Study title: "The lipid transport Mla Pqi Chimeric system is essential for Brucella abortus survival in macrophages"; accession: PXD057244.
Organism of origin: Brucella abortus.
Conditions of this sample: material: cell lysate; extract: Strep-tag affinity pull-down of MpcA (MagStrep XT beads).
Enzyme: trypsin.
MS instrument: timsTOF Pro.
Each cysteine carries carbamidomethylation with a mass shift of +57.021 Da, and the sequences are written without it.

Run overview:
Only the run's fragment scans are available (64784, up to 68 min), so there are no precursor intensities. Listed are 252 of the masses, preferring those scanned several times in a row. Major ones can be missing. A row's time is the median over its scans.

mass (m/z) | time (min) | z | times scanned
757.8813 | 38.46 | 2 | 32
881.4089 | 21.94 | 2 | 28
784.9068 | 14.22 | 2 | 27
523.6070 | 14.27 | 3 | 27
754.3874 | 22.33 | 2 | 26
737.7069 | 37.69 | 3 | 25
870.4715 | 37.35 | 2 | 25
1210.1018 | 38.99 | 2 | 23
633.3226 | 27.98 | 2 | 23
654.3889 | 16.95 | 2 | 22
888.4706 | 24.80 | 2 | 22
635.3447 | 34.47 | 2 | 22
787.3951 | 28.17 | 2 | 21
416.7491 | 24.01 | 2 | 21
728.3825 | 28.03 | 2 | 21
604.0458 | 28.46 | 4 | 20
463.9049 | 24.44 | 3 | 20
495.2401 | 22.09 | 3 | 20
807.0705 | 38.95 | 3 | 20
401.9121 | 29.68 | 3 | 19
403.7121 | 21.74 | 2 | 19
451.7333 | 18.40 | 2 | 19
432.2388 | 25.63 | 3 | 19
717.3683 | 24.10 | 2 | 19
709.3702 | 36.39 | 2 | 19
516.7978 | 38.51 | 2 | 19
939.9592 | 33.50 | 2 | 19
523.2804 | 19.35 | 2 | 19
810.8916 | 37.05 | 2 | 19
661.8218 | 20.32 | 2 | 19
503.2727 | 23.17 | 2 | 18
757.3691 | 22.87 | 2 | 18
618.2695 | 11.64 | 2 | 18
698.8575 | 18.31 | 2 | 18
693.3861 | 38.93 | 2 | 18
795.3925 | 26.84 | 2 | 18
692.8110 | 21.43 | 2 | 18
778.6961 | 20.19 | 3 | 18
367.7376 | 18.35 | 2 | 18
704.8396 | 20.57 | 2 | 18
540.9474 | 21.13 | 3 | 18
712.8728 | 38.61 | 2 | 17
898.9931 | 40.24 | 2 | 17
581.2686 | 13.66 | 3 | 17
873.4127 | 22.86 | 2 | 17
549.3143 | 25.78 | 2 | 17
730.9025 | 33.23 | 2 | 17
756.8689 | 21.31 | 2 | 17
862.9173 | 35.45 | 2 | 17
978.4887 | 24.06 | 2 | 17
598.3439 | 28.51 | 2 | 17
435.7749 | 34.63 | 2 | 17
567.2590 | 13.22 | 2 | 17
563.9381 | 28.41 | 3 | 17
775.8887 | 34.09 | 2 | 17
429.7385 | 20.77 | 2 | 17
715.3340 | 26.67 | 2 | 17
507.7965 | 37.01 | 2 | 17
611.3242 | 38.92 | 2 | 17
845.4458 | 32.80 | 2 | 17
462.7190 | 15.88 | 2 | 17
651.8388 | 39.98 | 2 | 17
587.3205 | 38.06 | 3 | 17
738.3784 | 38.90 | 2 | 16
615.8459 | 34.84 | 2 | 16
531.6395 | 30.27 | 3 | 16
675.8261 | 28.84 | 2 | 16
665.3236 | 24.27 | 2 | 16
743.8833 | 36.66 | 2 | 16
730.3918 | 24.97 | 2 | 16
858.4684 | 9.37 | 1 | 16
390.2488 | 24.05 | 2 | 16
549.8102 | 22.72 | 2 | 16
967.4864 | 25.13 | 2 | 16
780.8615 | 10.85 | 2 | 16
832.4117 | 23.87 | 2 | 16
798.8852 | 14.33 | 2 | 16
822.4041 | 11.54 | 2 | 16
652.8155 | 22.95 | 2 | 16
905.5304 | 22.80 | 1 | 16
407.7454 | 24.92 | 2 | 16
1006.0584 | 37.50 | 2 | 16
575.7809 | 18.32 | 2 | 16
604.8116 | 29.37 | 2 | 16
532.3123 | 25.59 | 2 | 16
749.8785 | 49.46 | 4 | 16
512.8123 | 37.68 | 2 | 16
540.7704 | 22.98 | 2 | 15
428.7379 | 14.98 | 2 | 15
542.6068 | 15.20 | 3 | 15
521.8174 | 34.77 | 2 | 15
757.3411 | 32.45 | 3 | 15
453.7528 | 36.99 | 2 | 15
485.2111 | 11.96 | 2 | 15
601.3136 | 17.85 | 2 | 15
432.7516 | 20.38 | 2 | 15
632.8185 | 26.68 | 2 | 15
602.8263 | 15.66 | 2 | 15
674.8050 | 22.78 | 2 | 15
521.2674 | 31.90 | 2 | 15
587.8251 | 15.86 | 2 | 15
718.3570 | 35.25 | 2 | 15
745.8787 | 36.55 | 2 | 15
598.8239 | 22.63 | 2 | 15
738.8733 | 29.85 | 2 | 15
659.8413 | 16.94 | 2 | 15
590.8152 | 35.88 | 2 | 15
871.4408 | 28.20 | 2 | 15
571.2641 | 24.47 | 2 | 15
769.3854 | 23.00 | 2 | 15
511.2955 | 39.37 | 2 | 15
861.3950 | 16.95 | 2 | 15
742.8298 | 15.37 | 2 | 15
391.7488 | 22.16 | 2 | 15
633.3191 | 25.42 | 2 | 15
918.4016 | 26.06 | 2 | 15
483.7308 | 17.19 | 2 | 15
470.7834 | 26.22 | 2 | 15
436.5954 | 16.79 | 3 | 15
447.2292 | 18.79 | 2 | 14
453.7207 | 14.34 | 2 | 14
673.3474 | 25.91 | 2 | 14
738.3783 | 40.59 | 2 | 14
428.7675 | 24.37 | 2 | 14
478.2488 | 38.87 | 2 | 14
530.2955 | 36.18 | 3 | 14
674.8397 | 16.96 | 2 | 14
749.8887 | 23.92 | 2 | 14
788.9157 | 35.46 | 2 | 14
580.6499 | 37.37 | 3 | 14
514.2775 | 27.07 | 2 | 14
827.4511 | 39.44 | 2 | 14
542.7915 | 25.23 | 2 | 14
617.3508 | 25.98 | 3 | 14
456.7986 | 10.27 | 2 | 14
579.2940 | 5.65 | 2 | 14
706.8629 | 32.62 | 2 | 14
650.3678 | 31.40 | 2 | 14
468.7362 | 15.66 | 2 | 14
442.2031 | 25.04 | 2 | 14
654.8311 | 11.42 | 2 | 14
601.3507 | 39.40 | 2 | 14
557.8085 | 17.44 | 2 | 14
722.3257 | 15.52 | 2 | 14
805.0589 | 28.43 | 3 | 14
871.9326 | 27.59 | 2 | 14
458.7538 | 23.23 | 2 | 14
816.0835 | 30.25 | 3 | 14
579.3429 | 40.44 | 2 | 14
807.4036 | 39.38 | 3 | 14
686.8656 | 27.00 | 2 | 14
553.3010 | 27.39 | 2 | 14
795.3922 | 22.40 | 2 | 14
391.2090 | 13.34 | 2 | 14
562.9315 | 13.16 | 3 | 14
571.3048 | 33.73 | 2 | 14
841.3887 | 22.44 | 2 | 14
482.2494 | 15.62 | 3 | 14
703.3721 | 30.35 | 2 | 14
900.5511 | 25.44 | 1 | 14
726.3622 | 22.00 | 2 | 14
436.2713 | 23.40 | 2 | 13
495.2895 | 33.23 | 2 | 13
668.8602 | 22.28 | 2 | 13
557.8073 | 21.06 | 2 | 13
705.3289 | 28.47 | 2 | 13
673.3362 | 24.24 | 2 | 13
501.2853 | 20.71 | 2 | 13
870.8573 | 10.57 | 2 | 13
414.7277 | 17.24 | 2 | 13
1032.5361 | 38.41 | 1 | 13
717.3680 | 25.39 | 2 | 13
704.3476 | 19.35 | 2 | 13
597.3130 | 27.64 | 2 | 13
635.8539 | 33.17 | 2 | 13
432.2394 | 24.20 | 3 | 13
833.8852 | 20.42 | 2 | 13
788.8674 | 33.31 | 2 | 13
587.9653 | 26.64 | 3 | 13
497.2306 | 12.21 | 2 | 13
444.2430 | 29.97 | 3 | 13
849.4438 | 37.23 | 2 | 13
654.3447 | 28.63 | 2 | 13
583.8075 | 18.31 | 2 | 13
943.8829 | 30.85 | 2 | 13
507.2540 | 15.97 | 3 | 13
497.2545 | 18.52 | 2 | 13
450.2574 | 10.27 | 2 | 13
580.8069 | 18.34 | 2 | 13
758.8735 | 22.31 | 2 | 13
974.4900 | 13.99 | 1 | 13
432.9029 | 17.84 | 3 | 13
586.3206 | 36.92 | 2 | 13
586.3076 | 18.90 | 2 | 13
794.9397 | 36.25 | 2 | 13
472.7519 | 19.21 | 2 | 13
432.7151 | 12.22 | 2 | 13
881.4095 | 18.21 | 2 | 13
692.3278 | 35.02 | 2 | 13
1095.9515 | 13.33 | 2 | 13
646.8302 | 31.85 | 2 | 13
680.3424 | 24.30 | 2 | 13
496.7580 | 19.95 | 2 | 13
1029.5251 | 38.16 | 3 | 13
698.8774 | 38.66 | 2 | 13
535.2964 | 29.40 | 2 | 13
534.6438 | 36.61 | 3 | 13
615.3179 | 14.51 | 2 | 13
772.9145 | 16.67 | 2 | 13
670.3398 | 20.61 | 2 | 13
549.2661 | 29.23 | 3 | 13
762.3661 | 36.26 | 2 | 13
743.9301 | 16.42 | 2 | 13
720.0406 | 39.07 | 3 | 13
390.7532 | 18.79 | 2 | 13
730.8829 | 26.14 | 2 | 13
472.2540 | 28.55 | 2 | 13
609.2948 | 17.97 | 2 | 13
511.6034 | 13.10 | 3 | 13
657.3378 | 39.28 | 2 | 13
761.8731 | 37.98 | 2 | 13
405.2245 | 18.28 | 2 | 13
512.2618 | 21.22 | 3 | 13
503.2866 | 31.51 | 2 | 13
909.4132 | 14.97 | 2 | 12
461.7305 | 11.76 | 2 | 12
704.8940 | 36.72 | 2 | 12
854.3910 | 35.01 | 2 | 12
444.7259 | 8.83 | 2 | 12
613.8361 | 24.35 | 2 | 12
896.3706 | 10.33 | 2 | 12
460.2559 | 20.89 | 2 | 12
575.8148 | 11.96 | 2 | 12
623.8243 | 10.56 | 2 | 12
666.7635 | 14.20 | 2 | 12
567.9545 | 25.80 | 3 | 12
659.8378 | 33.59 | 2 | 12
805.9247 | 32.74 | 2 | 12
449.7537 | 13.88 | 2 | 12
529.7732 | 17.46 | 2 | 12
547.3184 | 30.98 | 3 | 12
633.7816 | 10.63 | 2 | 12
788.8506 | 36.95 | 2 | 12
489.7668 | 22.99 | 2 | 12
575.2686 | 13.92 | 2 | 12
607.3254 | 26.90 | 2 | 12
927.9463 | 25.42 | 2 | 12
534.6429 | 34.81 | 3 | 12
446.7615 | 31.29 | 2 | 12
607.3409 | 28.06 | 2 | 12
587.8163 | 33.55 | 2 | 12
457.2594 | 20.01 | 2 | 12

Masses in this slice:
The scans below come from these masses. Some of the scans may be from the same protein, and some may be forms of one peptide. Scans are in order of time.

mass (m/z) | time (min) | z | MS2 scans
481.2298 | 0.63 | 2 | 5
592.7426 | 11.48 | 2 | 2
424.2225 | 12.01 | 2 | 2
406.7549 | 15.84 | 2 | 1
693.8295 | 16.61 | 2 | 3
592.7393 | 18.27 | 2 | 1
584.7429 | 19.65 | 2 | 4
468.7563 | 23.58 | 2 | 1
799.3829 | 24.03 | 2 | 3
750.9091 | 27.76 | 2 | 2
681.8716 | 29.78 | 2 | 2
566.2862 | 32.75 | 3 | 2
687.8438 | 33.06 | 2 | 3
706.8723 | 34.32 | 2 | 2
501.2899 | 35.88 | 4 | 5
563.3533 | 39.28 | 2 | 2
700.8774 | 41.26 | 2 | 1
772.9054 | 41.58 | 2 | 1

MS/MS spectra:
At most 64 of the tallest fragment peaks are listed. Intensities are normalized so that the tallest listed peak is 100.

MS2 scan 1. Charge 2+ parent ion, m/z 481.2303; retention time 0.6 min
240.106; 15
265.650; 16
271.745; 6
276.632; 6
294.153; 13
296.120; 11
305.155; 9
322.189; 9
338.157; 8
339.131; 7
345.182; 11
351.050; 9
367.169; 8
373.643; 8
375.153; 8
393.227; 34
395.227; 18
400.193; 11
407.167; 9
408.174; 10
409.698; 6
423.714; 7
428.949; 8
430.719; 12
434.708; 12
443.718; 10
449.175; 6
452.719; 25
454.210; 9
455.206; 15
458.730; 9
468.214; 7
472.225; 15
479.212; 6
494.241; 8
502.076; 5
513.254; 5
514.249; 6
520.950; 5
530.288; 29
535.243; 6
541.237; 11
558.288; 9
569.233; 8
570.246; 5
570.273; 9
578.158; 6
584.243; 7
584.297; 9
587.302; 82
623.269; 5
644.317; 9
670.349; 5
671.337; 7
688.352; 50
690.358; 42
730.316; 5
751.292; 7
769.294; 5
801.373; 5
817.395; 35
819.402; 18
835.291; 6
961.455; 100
Matched peaks:
265.650: y4 2+
294.153: y5 2+
305.155: y2-NH3
322.189: y2
375.153: b4
393.227: y3
400.193: y7-H2O 2+
443.718: y8-H2O 2+
452.719: y8 2+
472.225: parent-H2O 2+
513.254: y4-NH3
530.288: y4
541.237: a6
569.233: b6
570.273: y5-NH3
587.302: y5
670.349: y6-H2O
671.337: y6-NH3
688.352: y6
817.395: y7
961.455: parent
Candidate: GSETGHAFR
Certainty: high
Competing matches: none

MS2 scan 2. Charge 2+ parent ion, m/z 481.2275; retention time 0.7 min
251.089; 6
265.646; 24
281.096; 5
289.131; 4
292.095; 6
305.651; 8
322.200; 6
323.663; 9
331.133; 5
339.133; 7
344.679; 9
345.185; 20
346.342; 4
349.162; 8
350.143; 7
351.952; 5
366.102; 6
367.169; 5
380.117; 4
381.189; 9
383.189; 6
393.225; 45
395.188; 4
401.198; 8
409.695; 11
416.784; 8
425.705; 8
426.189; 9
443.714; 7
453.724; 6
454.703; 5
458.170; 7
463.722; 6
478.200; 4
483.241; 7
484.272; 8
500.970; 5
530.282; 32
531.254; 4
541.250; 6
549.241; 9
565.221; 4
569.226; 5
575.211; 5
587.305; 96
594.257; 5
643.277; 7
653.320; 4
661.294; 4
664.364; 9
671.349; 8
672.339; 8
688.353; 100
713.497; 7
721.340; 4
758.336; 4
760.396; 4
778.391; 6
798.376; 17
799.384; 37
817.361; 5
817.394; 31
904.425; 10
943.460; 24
The same precursor as scan 1 and at about the same time. Recurring here: that scan's b6, y3, y4, y4 2+, y5, y6 and y7.
Matched peaks:
265.646: y4 2+
344.679: y6 2+
367.169: int(TGHA)
393.225: y3
443.714: y8-H2O 2+
530.282: y4
569.226: b6
587.305: y5
688.353: y6
799.384: y7-H2O
817.394: y7
904.425: y8
Candidate: GSETGHAFR
Certainty: high
Competing matches: none

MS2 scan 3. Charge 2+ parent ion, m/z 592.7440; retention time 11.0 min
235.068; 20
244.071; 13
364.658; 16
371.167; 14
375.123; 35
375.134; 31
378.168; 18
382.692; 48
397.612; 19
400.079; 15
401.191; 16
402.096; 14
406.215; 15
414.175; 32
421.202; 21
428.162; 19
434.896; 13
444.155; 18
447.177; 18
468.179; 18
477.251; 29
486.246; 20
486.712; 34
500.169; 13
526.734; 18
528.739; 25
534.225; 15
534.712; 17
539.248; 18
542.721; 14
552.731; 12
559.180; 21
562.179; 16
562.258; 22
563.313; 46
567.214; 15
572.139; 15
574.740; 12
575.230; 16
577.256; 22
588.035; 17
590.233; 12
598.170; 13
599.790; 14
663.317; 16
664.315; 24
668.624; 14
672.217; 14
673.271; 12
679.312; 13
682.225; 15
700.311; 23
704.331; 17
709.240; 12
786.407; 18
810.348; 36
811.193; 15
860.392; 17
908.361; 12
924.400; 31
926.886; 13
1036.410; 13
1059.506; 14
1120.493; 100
Matched peaks:
375.134: b3
406.215: y3
477.251: y4
663.317: y6
810.348: y7
860.392: y8-CH4SO
924.400: y8
1036.410: y9-NH3
Candidate: MENM[Oxidation]ADAMQK
Certainty: fairly high
Competing matches: MENMADAM[Oxidation]QK (very low)
Too few site-determining ions to place the modification firmly.

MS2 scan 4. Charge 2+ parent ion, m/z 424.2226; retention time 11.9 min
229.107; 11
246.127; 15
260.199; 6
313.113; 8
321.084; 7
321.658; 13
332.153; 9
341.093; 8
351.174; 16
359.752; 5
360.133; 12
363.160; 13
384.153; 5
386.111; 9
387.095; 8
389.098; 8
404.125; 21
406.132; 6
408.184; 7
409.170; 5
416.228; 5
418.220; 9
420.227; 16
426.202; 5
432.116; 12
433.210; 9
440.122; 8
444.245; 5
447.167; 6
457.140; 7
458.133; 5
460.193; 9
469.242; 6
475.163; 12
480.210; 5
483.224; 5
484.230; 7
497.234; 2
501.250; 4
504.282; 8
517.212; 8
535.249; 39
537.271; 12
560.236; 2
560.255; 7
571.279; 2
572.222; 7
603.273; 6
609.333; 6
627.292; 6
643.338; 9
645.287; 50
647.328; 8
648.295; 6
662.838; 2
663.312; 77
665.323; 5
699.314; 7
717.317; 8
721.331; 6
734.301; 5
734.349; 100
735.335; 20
Matched peaks:
260.199: y2
404.125: int(QDC)
420.227: y3
475.163: int(AQDC)
535.249: y4
663.312: y5
717.317: y6-NH3
734.349: y6
Candidate: LAQDCIK
Certainty: high
Competing matches: none

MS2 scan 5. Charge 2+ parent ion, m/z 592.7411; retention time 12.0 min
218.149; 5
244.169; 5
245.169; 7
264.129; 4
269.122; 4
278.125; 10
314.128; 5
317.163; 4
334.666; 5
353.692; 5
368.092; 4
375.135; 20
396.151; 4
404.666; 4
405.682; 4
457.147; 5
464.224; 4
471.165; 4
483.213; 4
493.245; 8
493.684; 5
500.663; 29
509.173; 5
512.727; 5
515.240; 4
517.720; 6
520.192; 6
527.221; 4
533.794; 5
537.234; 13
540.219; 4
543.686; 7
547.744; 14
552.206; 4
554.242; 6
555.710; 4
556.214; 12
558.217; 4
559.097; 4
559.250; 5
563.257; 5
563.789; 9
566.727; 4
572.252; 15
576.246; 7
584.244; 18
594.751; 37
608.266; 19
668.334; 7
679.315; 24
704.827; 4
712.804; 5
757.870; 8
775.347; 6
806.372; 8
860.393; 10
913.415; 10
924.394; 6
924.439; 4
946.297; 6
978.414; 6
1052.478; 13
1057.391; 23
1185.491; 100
Matched peaks:
375.135: b3
405.682: y7 2+
493.245: y4
527.221: y9 2+
608.266: y5
679.315: y6
860.393: y8-CH4SO
924.394: y8
Candidate: MENMADAM[Oxidation]QK
Certainty: fairly high
Competing matches: none

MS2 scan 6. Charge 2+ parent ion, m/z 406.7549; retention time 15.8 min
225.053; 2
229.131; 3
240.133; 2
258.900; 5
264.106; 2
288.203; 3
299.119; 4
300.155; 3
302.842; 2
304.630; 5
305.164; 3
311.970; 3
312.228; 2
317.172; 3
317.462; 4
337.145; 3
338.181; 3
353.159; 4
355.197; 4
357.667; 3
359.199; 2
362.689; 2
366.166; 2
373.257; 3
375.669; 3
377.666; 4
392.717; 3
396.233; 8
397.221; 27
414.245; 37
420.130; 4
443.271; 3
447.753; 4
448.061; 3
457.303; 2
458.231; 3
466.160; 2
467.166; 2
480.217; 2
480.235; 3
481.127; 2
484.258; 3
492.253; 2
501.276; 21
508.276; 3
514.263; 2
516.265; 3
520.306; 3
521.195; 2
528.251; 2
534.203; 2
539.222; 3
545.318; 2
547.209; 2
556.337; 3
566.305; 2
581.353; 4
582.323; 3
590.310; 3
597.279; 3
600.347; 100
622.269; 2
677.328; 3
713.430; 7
Matched peaks:
229.131: y2-NH3
240.133: int(PAA)
312.228: b3
355.197: int(VSPA)
396.233: y4-H2O
397.221: y4-NH3
414.245: y4
501.276: y5
600.347: y6
713.430: y7
Candidate: VIVSPAAR
Certainty: high
Competing matches: none

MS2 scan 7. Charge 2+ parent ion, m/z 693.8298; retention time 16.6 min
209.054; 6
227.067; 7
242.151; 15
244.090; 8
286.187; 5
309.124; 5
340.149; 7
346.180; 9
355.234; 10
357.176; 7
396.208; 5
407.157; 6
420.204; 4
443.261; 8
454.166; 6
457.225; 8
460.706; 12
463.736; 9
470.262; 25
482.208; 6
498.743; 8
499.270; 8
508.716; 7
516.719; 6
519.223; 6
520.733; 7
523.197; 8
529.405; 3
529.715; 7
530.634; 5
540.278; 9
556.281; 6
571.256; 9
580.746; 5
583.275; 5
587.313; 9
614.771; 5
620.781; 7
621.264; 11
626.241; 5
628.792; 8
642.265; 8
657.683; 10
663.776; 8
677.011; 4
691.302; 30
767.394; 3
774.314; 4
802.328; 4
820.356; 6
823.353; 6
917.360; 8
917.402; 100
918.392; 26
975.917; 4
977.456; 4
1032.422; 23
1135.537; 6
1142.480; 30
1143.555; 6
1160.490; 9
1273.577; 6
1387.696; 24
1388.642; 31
Matched peaks:
355.234: b3
357.176: int(LQD)
470.262: b4
516.719: y9 2+
519.223: y4
580.746: y10 2+
691.302: y6
767.394: b7
802.328: y7-H2O
820.356: y7
917.402: y8
1032.422: y9
1142.480: y10-H2O
1160.490: y10
1273.577: y11
Candidate: ILQDPEATDNDR
Certainty: high
Competing matches: none

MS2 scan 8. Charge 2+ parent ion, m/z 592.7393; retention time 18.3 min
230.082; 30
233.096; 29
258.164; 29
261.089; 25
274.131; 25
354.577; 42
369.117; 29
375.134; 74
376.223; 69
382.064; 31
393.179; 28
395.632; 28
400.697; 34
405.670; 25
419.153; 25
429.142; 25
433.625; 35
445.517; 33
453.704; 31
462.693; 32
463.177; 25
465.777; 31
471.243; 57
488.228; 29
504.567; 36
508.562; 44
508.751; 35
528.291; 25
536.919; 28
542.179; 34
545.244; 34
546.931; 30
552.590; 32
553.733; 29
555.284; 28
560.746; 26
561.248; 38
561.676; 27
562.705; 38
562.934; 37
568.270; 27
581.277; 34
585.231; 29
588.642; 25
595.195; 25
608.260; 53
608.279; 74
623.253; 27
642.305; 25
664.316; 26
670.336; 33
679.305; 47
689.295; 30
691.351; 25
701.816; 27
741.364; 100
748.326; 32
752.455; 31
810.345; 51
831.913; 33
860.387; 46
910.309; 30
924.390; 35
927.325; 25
Same precursor as scan 5, but 6 min later. Shared peaks include that scan's b3, y5, y6 and y8.
Matched peaks:
233.096: a2
261.089: b2
375.134: b3
462.693: y8 2+
608.279: y5
679.305: y6
810.345: y7
860.387: y8-CH4SO
910.309: b8
924.390: y8
Candidate: MENMADAM[Oxidation]QK
Certainty: high
Competing matches: none

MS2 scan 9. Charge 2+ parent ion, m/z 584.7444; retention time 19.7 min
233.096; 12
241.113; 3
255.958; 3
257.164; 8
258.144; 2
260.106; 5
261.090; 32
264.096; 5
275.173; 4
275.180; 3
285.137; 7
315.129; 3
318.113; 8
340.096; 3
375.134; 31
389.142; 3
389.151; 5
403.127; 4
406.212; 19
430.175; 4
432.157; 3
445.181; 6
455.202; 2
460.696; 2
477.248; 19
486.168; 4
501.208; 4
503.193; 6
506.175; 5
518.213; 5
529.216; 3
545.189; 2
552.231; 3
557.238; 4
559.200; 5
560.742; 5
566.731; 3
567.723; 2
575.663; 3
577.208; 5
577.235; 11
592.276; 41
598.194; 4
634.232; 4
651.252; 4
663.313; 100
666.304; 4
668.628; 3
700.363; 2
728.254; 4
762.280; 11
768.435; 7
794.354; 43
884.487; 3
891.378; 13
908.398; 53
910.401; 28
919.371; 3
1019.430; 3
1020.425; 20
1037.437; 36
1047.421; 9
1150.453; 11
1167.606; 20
Relative to scan 8, this peptide measures about 15.99 Da lighter. Recurring here: that scan's b2 and b3. Shifted by that mass: scan 8's y5 to 592.276, y6 to 663.313, y7 to 794.354, y8 to 908.398.
Matched peaks:
233.096: a2
258.144: y2-NH3
260.106: int(MQ)
261.090: b2
275.173: y2
318.113: int(MAD)
375.134: b3
389.151: int(MADA)
406.212: y3
432.157: int(NMAD)
477.248: y4
506.175: b4
559.200: b5-H2O
577.208: b5
592.276: y5
663.313: y6
794.354: y7
891.378: y8-NH3
908.398: y8
1019.430: y9-H2O
1037.437: y9
Candidate: MENMADAMQK
Certainty: high
Competing matches: none

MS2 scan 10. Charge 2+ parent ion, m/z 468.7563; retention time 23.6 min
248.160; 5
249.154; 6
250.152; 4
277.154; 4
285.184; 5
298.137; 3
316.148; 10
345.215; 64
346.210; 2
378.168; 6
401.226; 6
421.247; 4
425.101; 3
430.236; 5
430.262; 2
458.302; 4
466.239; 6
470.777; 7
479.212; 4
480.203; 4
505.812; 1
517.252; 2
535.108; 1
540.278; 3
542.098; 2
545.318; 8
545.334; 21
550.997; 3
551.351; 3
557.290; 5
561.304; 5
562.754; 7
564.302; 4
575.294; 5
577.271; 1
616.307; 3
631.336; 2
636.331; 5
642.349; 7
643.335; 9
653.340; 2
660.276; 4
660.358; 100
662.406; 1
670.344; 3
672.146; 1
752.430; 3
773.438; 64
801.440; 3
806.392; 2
Matched peaks:
248.160: y2
277.154: b2
316.148: int(LDS)
345.215: y3
458.302: y4
479.212: b4
545.334: y5
642.349: y6-H2O
643.335: y6-NH3
660.358: y6
773.438: y7
Candidate: YLDSLPTK
Certainty: high
Competing matches: none

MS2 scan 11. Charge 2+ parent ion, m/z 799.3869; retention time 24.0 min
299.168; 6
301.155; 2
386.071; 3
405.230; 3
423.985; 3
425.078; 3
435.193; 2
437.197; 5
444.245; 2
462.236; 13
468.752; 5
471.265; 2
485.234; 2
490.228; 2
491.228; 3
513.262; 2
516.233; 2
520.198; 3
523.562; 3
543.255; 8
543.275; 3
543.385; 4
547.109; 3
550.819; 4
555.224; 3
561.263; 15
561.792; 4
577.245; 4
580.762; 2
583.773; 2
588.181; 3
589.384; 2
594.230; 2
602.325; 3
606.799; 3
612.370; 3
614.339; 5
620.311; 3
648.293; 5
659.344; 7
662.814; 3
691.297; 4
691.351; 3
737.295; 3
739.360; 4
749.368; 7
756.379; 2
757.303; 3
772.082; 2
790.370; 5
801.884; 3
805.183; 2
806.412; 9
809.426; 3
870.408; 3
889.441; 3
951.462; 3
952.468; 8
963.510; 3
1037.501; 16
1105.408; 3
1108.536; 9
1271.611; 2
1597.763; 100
Matched peaks:
462.236: a5
490.228: b5
543.255: b6-H2O
561.263: b6
602.325: y6
648.293: b7
659.344: y7
790.370: parent-H2O 2+
806.412: y8
1037.501: y11
1108.536: y12
1271.611: y13
1597.763: parent
Candidate: TPAGYASGSFGPTTAGR
Certainty: fairly high
Competing matches: none

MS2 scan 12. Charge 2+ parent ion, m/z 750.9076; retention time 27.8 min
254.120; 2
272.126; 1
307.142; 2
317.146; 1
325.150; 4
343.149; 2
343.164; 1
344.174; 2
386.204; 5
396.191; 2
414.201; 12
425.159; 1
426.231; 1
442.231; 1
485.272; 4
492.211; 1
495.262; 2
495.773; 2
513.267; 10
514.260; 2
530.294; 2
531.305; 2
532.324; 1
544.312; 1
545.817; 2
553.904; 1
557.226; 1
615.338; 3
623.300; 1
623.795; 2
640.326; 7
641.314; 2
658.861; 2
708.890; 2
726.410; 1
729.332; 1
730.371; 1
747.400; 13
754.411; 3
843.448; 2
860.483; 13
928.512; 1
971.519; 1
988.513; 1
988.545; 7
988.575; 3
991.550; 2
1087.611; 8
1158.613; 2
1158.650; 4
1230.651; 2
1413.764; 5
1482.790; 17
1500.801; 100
Matched peaks:
272.126: b3
325.150: b4-H2O
343.164: b4
386.204: a5
396.191: b5-H2O
414.201: b5
485.272: a6
495.262: b6-H2O
513.267: b6
544.312: y9 2+
615.338: y11 2+
658.861: y12 2+
726.410: a8
730.371: y6-NH3
747.400: y6
754.411: b8
843.448: y7-NH3
860.483: y7
971.519: y8-NH3
988.545: y8
1087.611: y9
1158.650: y10
1413.764: y13
1500.801: parent
Candidate: SPSAAVQLSEDLKR
Certainty: high
Competing matches: none

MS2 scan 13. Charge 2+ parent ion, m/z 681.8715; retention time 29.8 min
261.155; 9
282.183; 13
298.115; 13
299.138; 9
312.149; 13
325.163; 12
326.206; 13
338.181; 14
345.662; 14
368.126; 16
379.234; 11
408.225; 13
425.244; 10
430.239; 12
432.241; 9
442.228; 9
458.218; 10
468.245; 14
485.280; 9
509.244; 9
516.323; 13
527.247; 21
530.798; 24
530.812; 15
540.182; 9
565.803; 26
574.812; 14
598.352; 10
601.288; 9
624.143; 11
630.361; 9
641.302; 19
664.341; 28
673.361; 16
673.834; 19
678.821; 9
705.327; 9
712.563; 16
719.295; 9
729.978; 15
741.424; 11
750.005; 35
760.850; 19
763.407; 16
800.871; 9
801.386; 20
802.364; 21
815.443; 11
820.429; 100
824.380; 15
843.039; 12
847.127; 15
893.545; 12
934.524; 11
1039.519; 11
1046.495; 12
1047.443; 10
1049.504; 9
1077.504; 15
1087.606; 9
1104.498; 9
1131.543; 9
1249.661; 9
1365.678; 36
Matched peaks:
261.155: y3
408.225: y4
565.803: y12-H2O 2+
574.812: y12 2+
664.341: y7
673.361: parent-NH3 2+
763.407: y8
820.429: y9
1249.661: y13
Candidate: LTQSLGVGAQFGGK
Certainty: high
Competing matches: none

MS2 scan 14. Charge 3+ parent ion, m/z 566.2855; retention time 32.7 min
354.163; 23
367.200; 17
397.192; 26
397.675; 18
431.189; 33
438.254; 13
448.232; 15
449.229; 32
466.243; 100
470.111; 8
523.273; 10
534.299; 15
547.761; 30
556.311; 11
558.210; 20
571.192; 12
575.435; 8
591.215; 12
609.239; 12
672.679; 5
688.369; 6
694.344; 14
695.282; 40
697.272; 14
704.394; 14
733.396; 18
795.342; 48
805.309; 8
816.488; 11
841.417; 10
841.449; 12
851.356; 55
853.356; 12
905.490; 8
Matched peaks:
367.200: b8 2+
397.675: y7 2+
431.189: y4-NH3
448.232: b5-H2O
466.243: b5
591.215: y5-NH3
695.282: y6
733.396: b8
851.356: y8
Candidate: HGASLPIGIGVSCSADR
Certainty: fairly high
Competing matches: none

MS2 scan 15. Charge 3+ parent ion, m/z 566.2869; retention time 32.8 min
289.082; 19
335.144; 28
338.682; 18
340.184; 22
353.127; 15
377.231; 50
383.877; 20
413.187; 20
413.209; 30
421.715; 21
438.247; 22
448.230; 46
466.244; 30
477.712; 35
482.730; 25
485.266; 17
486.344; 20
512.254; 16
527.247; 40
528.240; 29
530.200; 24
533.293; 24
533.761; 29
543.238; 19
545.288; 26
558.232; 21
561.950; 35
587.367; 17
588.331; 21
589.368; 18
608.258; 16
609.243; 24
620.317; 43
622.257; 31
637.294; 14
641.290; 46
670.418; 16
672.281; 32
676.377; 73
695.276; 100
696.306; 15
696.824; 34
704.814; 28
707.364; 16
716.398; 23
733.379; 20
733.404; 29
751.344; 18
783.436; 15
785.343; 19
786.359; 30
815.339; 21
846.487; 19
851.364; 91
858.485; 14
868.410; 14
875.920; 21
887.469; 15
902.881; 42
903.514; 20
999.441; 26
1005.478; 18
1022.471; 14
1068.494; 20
Same precursor as scan 14 and at about the same time. Recurring here: that scan's b5, b8, y6 and y8.
Matched peaks:
335.144: b4-H2O
438.247: a5
448.230: b5-H2O
466.244: b5
482.730: y9 2+
545.288: b6-H2O
676.377: b7
695.276: y6
707.364: y14-H2O 2+
733.404: b8
846.487: b9
851.364: y8
903.514: b10
Candidate: HGASLPIGIGVSCSADR
Certainty: fairly high
Competing matches: none

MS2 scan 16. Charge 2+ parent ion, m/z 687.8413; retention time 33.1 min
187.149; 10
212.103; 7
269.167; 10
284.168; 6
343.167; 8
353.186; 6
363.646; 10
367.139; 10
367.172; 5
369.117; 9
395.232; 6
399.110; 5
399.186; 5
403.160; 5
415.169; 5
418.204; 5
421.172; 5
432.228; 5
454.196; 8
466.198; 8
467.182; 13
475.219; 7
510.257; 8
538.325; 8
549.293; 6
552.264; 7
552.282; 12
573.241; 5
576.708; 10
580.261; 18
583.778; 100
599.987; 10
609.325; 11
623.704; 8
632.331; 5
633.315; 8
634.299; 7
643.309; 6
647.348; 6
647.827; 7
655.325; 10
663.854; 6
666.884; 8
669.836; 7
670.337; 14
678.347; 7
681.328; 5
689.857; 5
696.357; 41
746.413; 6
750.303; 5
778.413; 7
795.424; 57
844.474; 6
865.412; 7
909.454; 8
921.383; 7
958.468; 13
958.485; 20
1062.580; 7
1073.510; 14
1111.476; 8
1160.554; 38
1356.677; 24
Matched peaks:
395.232: y3
399.186: b4-H2O
510.257: y4
552.264: a5
580.261: b5
609.325: y5
678.347: y6-H2O
696.357: y6
795.424: y7
958.485: y8
1073.510: y9
1160.554: y10
Candidate: LTSDYVSVDTFK
Certainty: high
Competing matches: none

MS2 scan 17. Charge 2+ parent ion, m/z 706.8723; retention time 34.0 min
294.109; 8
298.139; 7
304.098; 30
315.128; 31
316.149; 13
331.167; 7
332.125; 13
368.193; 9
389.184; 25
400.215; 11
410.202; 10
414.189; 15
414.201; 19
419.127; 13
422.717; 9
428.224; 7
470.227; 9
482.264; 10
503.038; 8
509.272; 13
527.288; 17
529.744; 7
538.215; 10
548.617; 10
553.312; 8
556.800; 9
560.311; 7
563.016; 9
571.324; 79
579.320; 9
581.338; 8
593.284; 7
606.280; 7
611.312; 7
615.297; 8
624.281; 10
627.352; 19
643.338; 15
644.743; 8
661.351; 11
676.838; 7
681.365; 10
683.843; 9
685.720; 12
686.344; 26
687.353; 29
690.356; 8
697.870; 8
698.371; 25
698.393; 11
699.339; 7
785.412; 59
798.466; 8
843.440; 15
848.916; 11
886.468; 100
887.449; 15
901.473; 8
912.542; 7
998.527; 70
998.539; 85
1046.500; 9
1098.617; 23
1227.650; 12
Matched peaks:
298.139: int(TVD-H2O)
315.128: b3
316.149: int(TVD)
414.201: b4
509.272: b5-H2O
527.288: b5
553.312: y5-H2O
571.324: y5
611.312: b6-NH3
686.344: y6
697.870: parent-H2O 2+
698.371: parent-NH3 2+
785.412: y7
886.468: y8
1098.617: y10
1227.650: y11
Candidate: GQEVLTVDPEGLR
Certainty: high
Competing matches: none

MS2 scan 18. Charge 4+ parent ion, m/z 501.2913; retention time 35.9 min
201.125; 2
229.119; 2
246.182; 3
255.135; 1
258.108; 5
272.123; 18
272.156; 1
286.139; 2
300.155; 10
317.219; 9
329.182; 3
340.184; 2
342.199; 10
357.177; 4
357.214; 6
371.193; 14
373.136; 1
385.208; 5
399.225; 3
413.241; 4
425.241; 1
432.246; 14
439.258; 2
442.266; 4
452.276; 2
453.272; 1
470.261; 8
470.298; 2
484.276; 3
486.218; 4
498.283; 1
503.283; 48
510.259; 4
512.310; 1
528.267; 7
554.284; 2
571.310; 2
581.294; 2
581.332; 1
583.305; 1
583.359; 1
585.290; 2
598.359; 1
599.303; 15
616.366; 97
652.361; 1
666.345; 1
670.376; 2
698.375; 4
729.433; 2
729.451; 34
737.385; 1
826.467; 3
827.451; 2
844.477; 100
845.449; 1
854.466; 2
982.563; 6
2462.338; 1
Matched peaks: nothing assigned
Candidate: unidentified
Seems to contain ions of: GVDILADAVK (2+, m/z 500.79): y2 246.182, b3 272.123, y3 317.219, b4 385.208, y4 432.246, y5 503.283, y6 616.366, y7 729.451, y8 844.477, b9 854.466

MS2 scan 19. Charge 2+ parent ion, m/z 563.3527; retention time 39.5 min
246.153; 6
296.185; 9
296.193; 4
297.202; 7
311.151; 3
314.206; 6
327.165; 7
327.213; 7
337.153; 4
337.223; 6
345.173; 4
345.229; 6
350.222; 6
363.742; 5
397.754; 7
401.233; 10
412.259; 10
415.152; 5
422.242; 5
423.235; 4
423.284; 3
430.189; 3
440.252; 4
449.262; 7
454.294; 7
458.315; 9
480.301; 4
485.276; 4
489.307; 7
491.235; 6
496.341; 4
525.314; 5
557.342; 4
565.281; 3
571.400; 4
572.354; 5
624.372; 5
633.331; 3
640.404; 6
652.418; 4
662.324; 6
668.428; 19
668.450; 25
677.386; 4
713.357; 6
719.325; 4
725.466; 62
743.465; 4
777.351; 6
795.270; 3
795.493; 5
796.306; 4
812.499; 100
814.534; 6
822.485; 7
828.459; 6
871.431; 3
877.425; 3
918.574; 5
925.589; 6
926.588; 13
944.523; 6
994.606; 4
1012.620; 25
Matched peaks:
246.153: y2
296.193: b3-H2O
314.206: b3
327.213: y3-H2O
345.229: y3
397.754: y8-H2O 2+
401.233: b4
440.252: b5-H2O
454.294: y9-H2O 2+
458.315: y4
571.400: y5
668.450: y6
725.466: y7
812.499: y8
925.589: y9
994.606: y10-H2O
1012.620: y10
Candidate: LSLSGPIIVAR
Certainty: high
Competing matches: none

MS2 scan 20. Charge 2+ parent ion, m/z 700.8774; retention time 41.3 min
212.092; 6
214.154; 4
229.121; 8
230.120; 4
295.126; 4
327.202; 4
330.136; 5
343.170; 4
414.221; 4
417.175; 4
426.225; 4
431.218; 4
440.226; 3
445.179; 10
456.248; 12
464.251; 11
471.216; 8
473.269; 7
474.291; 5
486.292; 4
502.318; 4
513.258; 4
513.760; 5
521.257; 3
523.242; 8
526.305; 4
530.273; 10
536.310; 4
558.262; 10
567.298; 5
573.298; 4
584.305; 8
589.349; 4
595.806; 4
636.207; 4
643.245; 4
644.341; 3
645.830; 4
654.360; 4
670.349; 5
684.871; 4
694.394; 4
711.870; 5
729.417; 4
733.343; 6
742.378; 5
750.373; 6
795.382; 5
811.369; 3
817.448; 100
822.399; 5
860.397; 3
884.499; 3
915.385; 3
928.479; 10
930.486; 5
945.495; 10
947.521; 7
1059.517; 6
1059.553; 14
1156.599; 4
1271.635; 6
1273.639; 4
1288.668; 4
Matched peaks:
229.121: b2
456.248: b4
464.251: y8-H2O 2+
502.318: y4
530.273: y9 2+
558.262: int(PMSEI)
584.305: b5
589.349: y5
644.341: y11 2+
795.382: b7-NH3
817.448: y7
928.479: y8-NH3
945.495: y8
1059.553: y9
Candidate: IDLNQPMSEILK
Certainty: high
Competing matches: none

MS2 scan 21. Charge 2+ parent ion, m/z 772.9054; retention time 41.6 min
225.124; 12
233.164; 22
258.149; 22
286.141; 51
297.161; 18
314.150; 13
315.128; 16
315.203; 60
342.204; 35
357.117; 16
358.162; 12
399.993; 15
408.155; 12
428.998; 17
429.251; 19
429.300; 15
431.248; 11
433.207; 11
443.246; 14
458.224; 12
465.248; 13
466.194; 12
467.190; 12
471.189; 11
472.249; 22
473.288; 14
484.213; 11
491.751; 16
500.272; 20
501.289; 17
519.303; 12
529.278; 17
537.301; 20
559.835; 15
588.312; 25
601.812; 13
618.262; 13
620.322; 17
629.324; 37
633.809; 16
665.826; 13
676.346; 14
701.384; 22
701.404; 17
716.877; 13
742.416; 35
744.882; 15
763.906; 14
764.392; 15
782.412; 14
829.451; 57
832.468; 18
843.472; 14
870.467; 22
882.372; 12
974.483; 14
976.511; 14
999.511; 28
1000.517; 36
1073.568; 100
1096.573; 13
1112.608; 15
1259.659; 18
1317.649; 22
Matched peaks:
258.149: a3
286.141: b3
315.128: int(EAN)
315.203: y3
429.251: y4
433.207: b4
491.751: y9-NH3 2+
629.324: y6
742.416: y7
763.906: parent-H2O 2+
764.392: parent-NH3 2+
870.467: y8
999.511: y9
1112.608: y10
1259.659: y11
Candidate: DGIFLEQLEANPAK
Certainty: high
Competing matches: none

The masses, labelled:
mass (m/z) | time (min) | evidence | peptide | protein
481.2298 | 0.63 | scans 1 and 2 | GSETGHAFR | fumB
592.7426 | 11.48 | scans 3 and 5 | MENMADAM[Oxidation]QK | Alcohol dehydrogenase, zinc-containing (Q57DQ4)
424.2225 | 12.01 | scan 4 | LAQDCIK | fumB
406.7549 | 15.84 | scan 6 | VIVSPAAR | Plasmid stabilization system protein, RelE/ParE family (Q57EV8)
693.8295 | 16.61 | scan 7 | ILQDPEATDNDR | fumB
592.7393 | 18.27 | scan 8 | MENMADAM[Oxidation]QK | Alcohol dehydrogenase, zinc-containing (Q57DQ4)
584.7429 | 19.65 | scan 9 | MENMADAMQK | Alcohol dehydrogenase, zinc-containing (Q57DQ4)
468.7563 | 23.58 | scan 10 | YLDSLPTK | fumB
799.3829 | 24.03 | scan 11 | TPAGYASGSFGPTTAGR | fumB
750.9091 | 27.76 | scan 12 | SPSAAVQLSEDLKR | Plasmid stabilization system protein, RelE/ParE family (Q57EV8)
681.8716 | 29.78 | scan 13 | LTQSLGVGAQFGGK | fumB
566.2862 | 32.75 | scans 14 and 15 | HGASLPIGIGVSCSADR | fumB
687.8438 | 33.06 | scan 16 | LTSDYVSVDTFK | fumB
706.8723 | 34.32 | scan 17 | GQEVLTVDPEGLR | fumB
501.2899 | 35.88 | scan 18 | not assigned | -
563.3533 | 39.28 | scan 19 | LSLSGPIIVAR | fumB
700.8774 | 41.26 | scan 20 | IDLNQPMSEILK | fumB
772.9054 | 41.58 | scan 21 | DGIFLEQLEANPAK | fumB

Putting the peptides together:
- Scans 1, 2, 4, 7, 10, 11, 13, 14, 15, 16, 17, 19, 20 and 21: 12 peptides of Fumarate hydratase class I (fumB, Q57DG1). These scans cover residues 22-46, 71-82, 250-266, 277-290, 304-320, 329-342, 359-370, 381-391, 425-441 and 490-496 of its 539 residues.
- Scans 6 and 12: 2 peptides of Plasmid stabilization system protein, RelE/ParE family (BruAb1_0430, Q57EV8). These scans cover residues 3-10 and 24-37 of its 105 residues.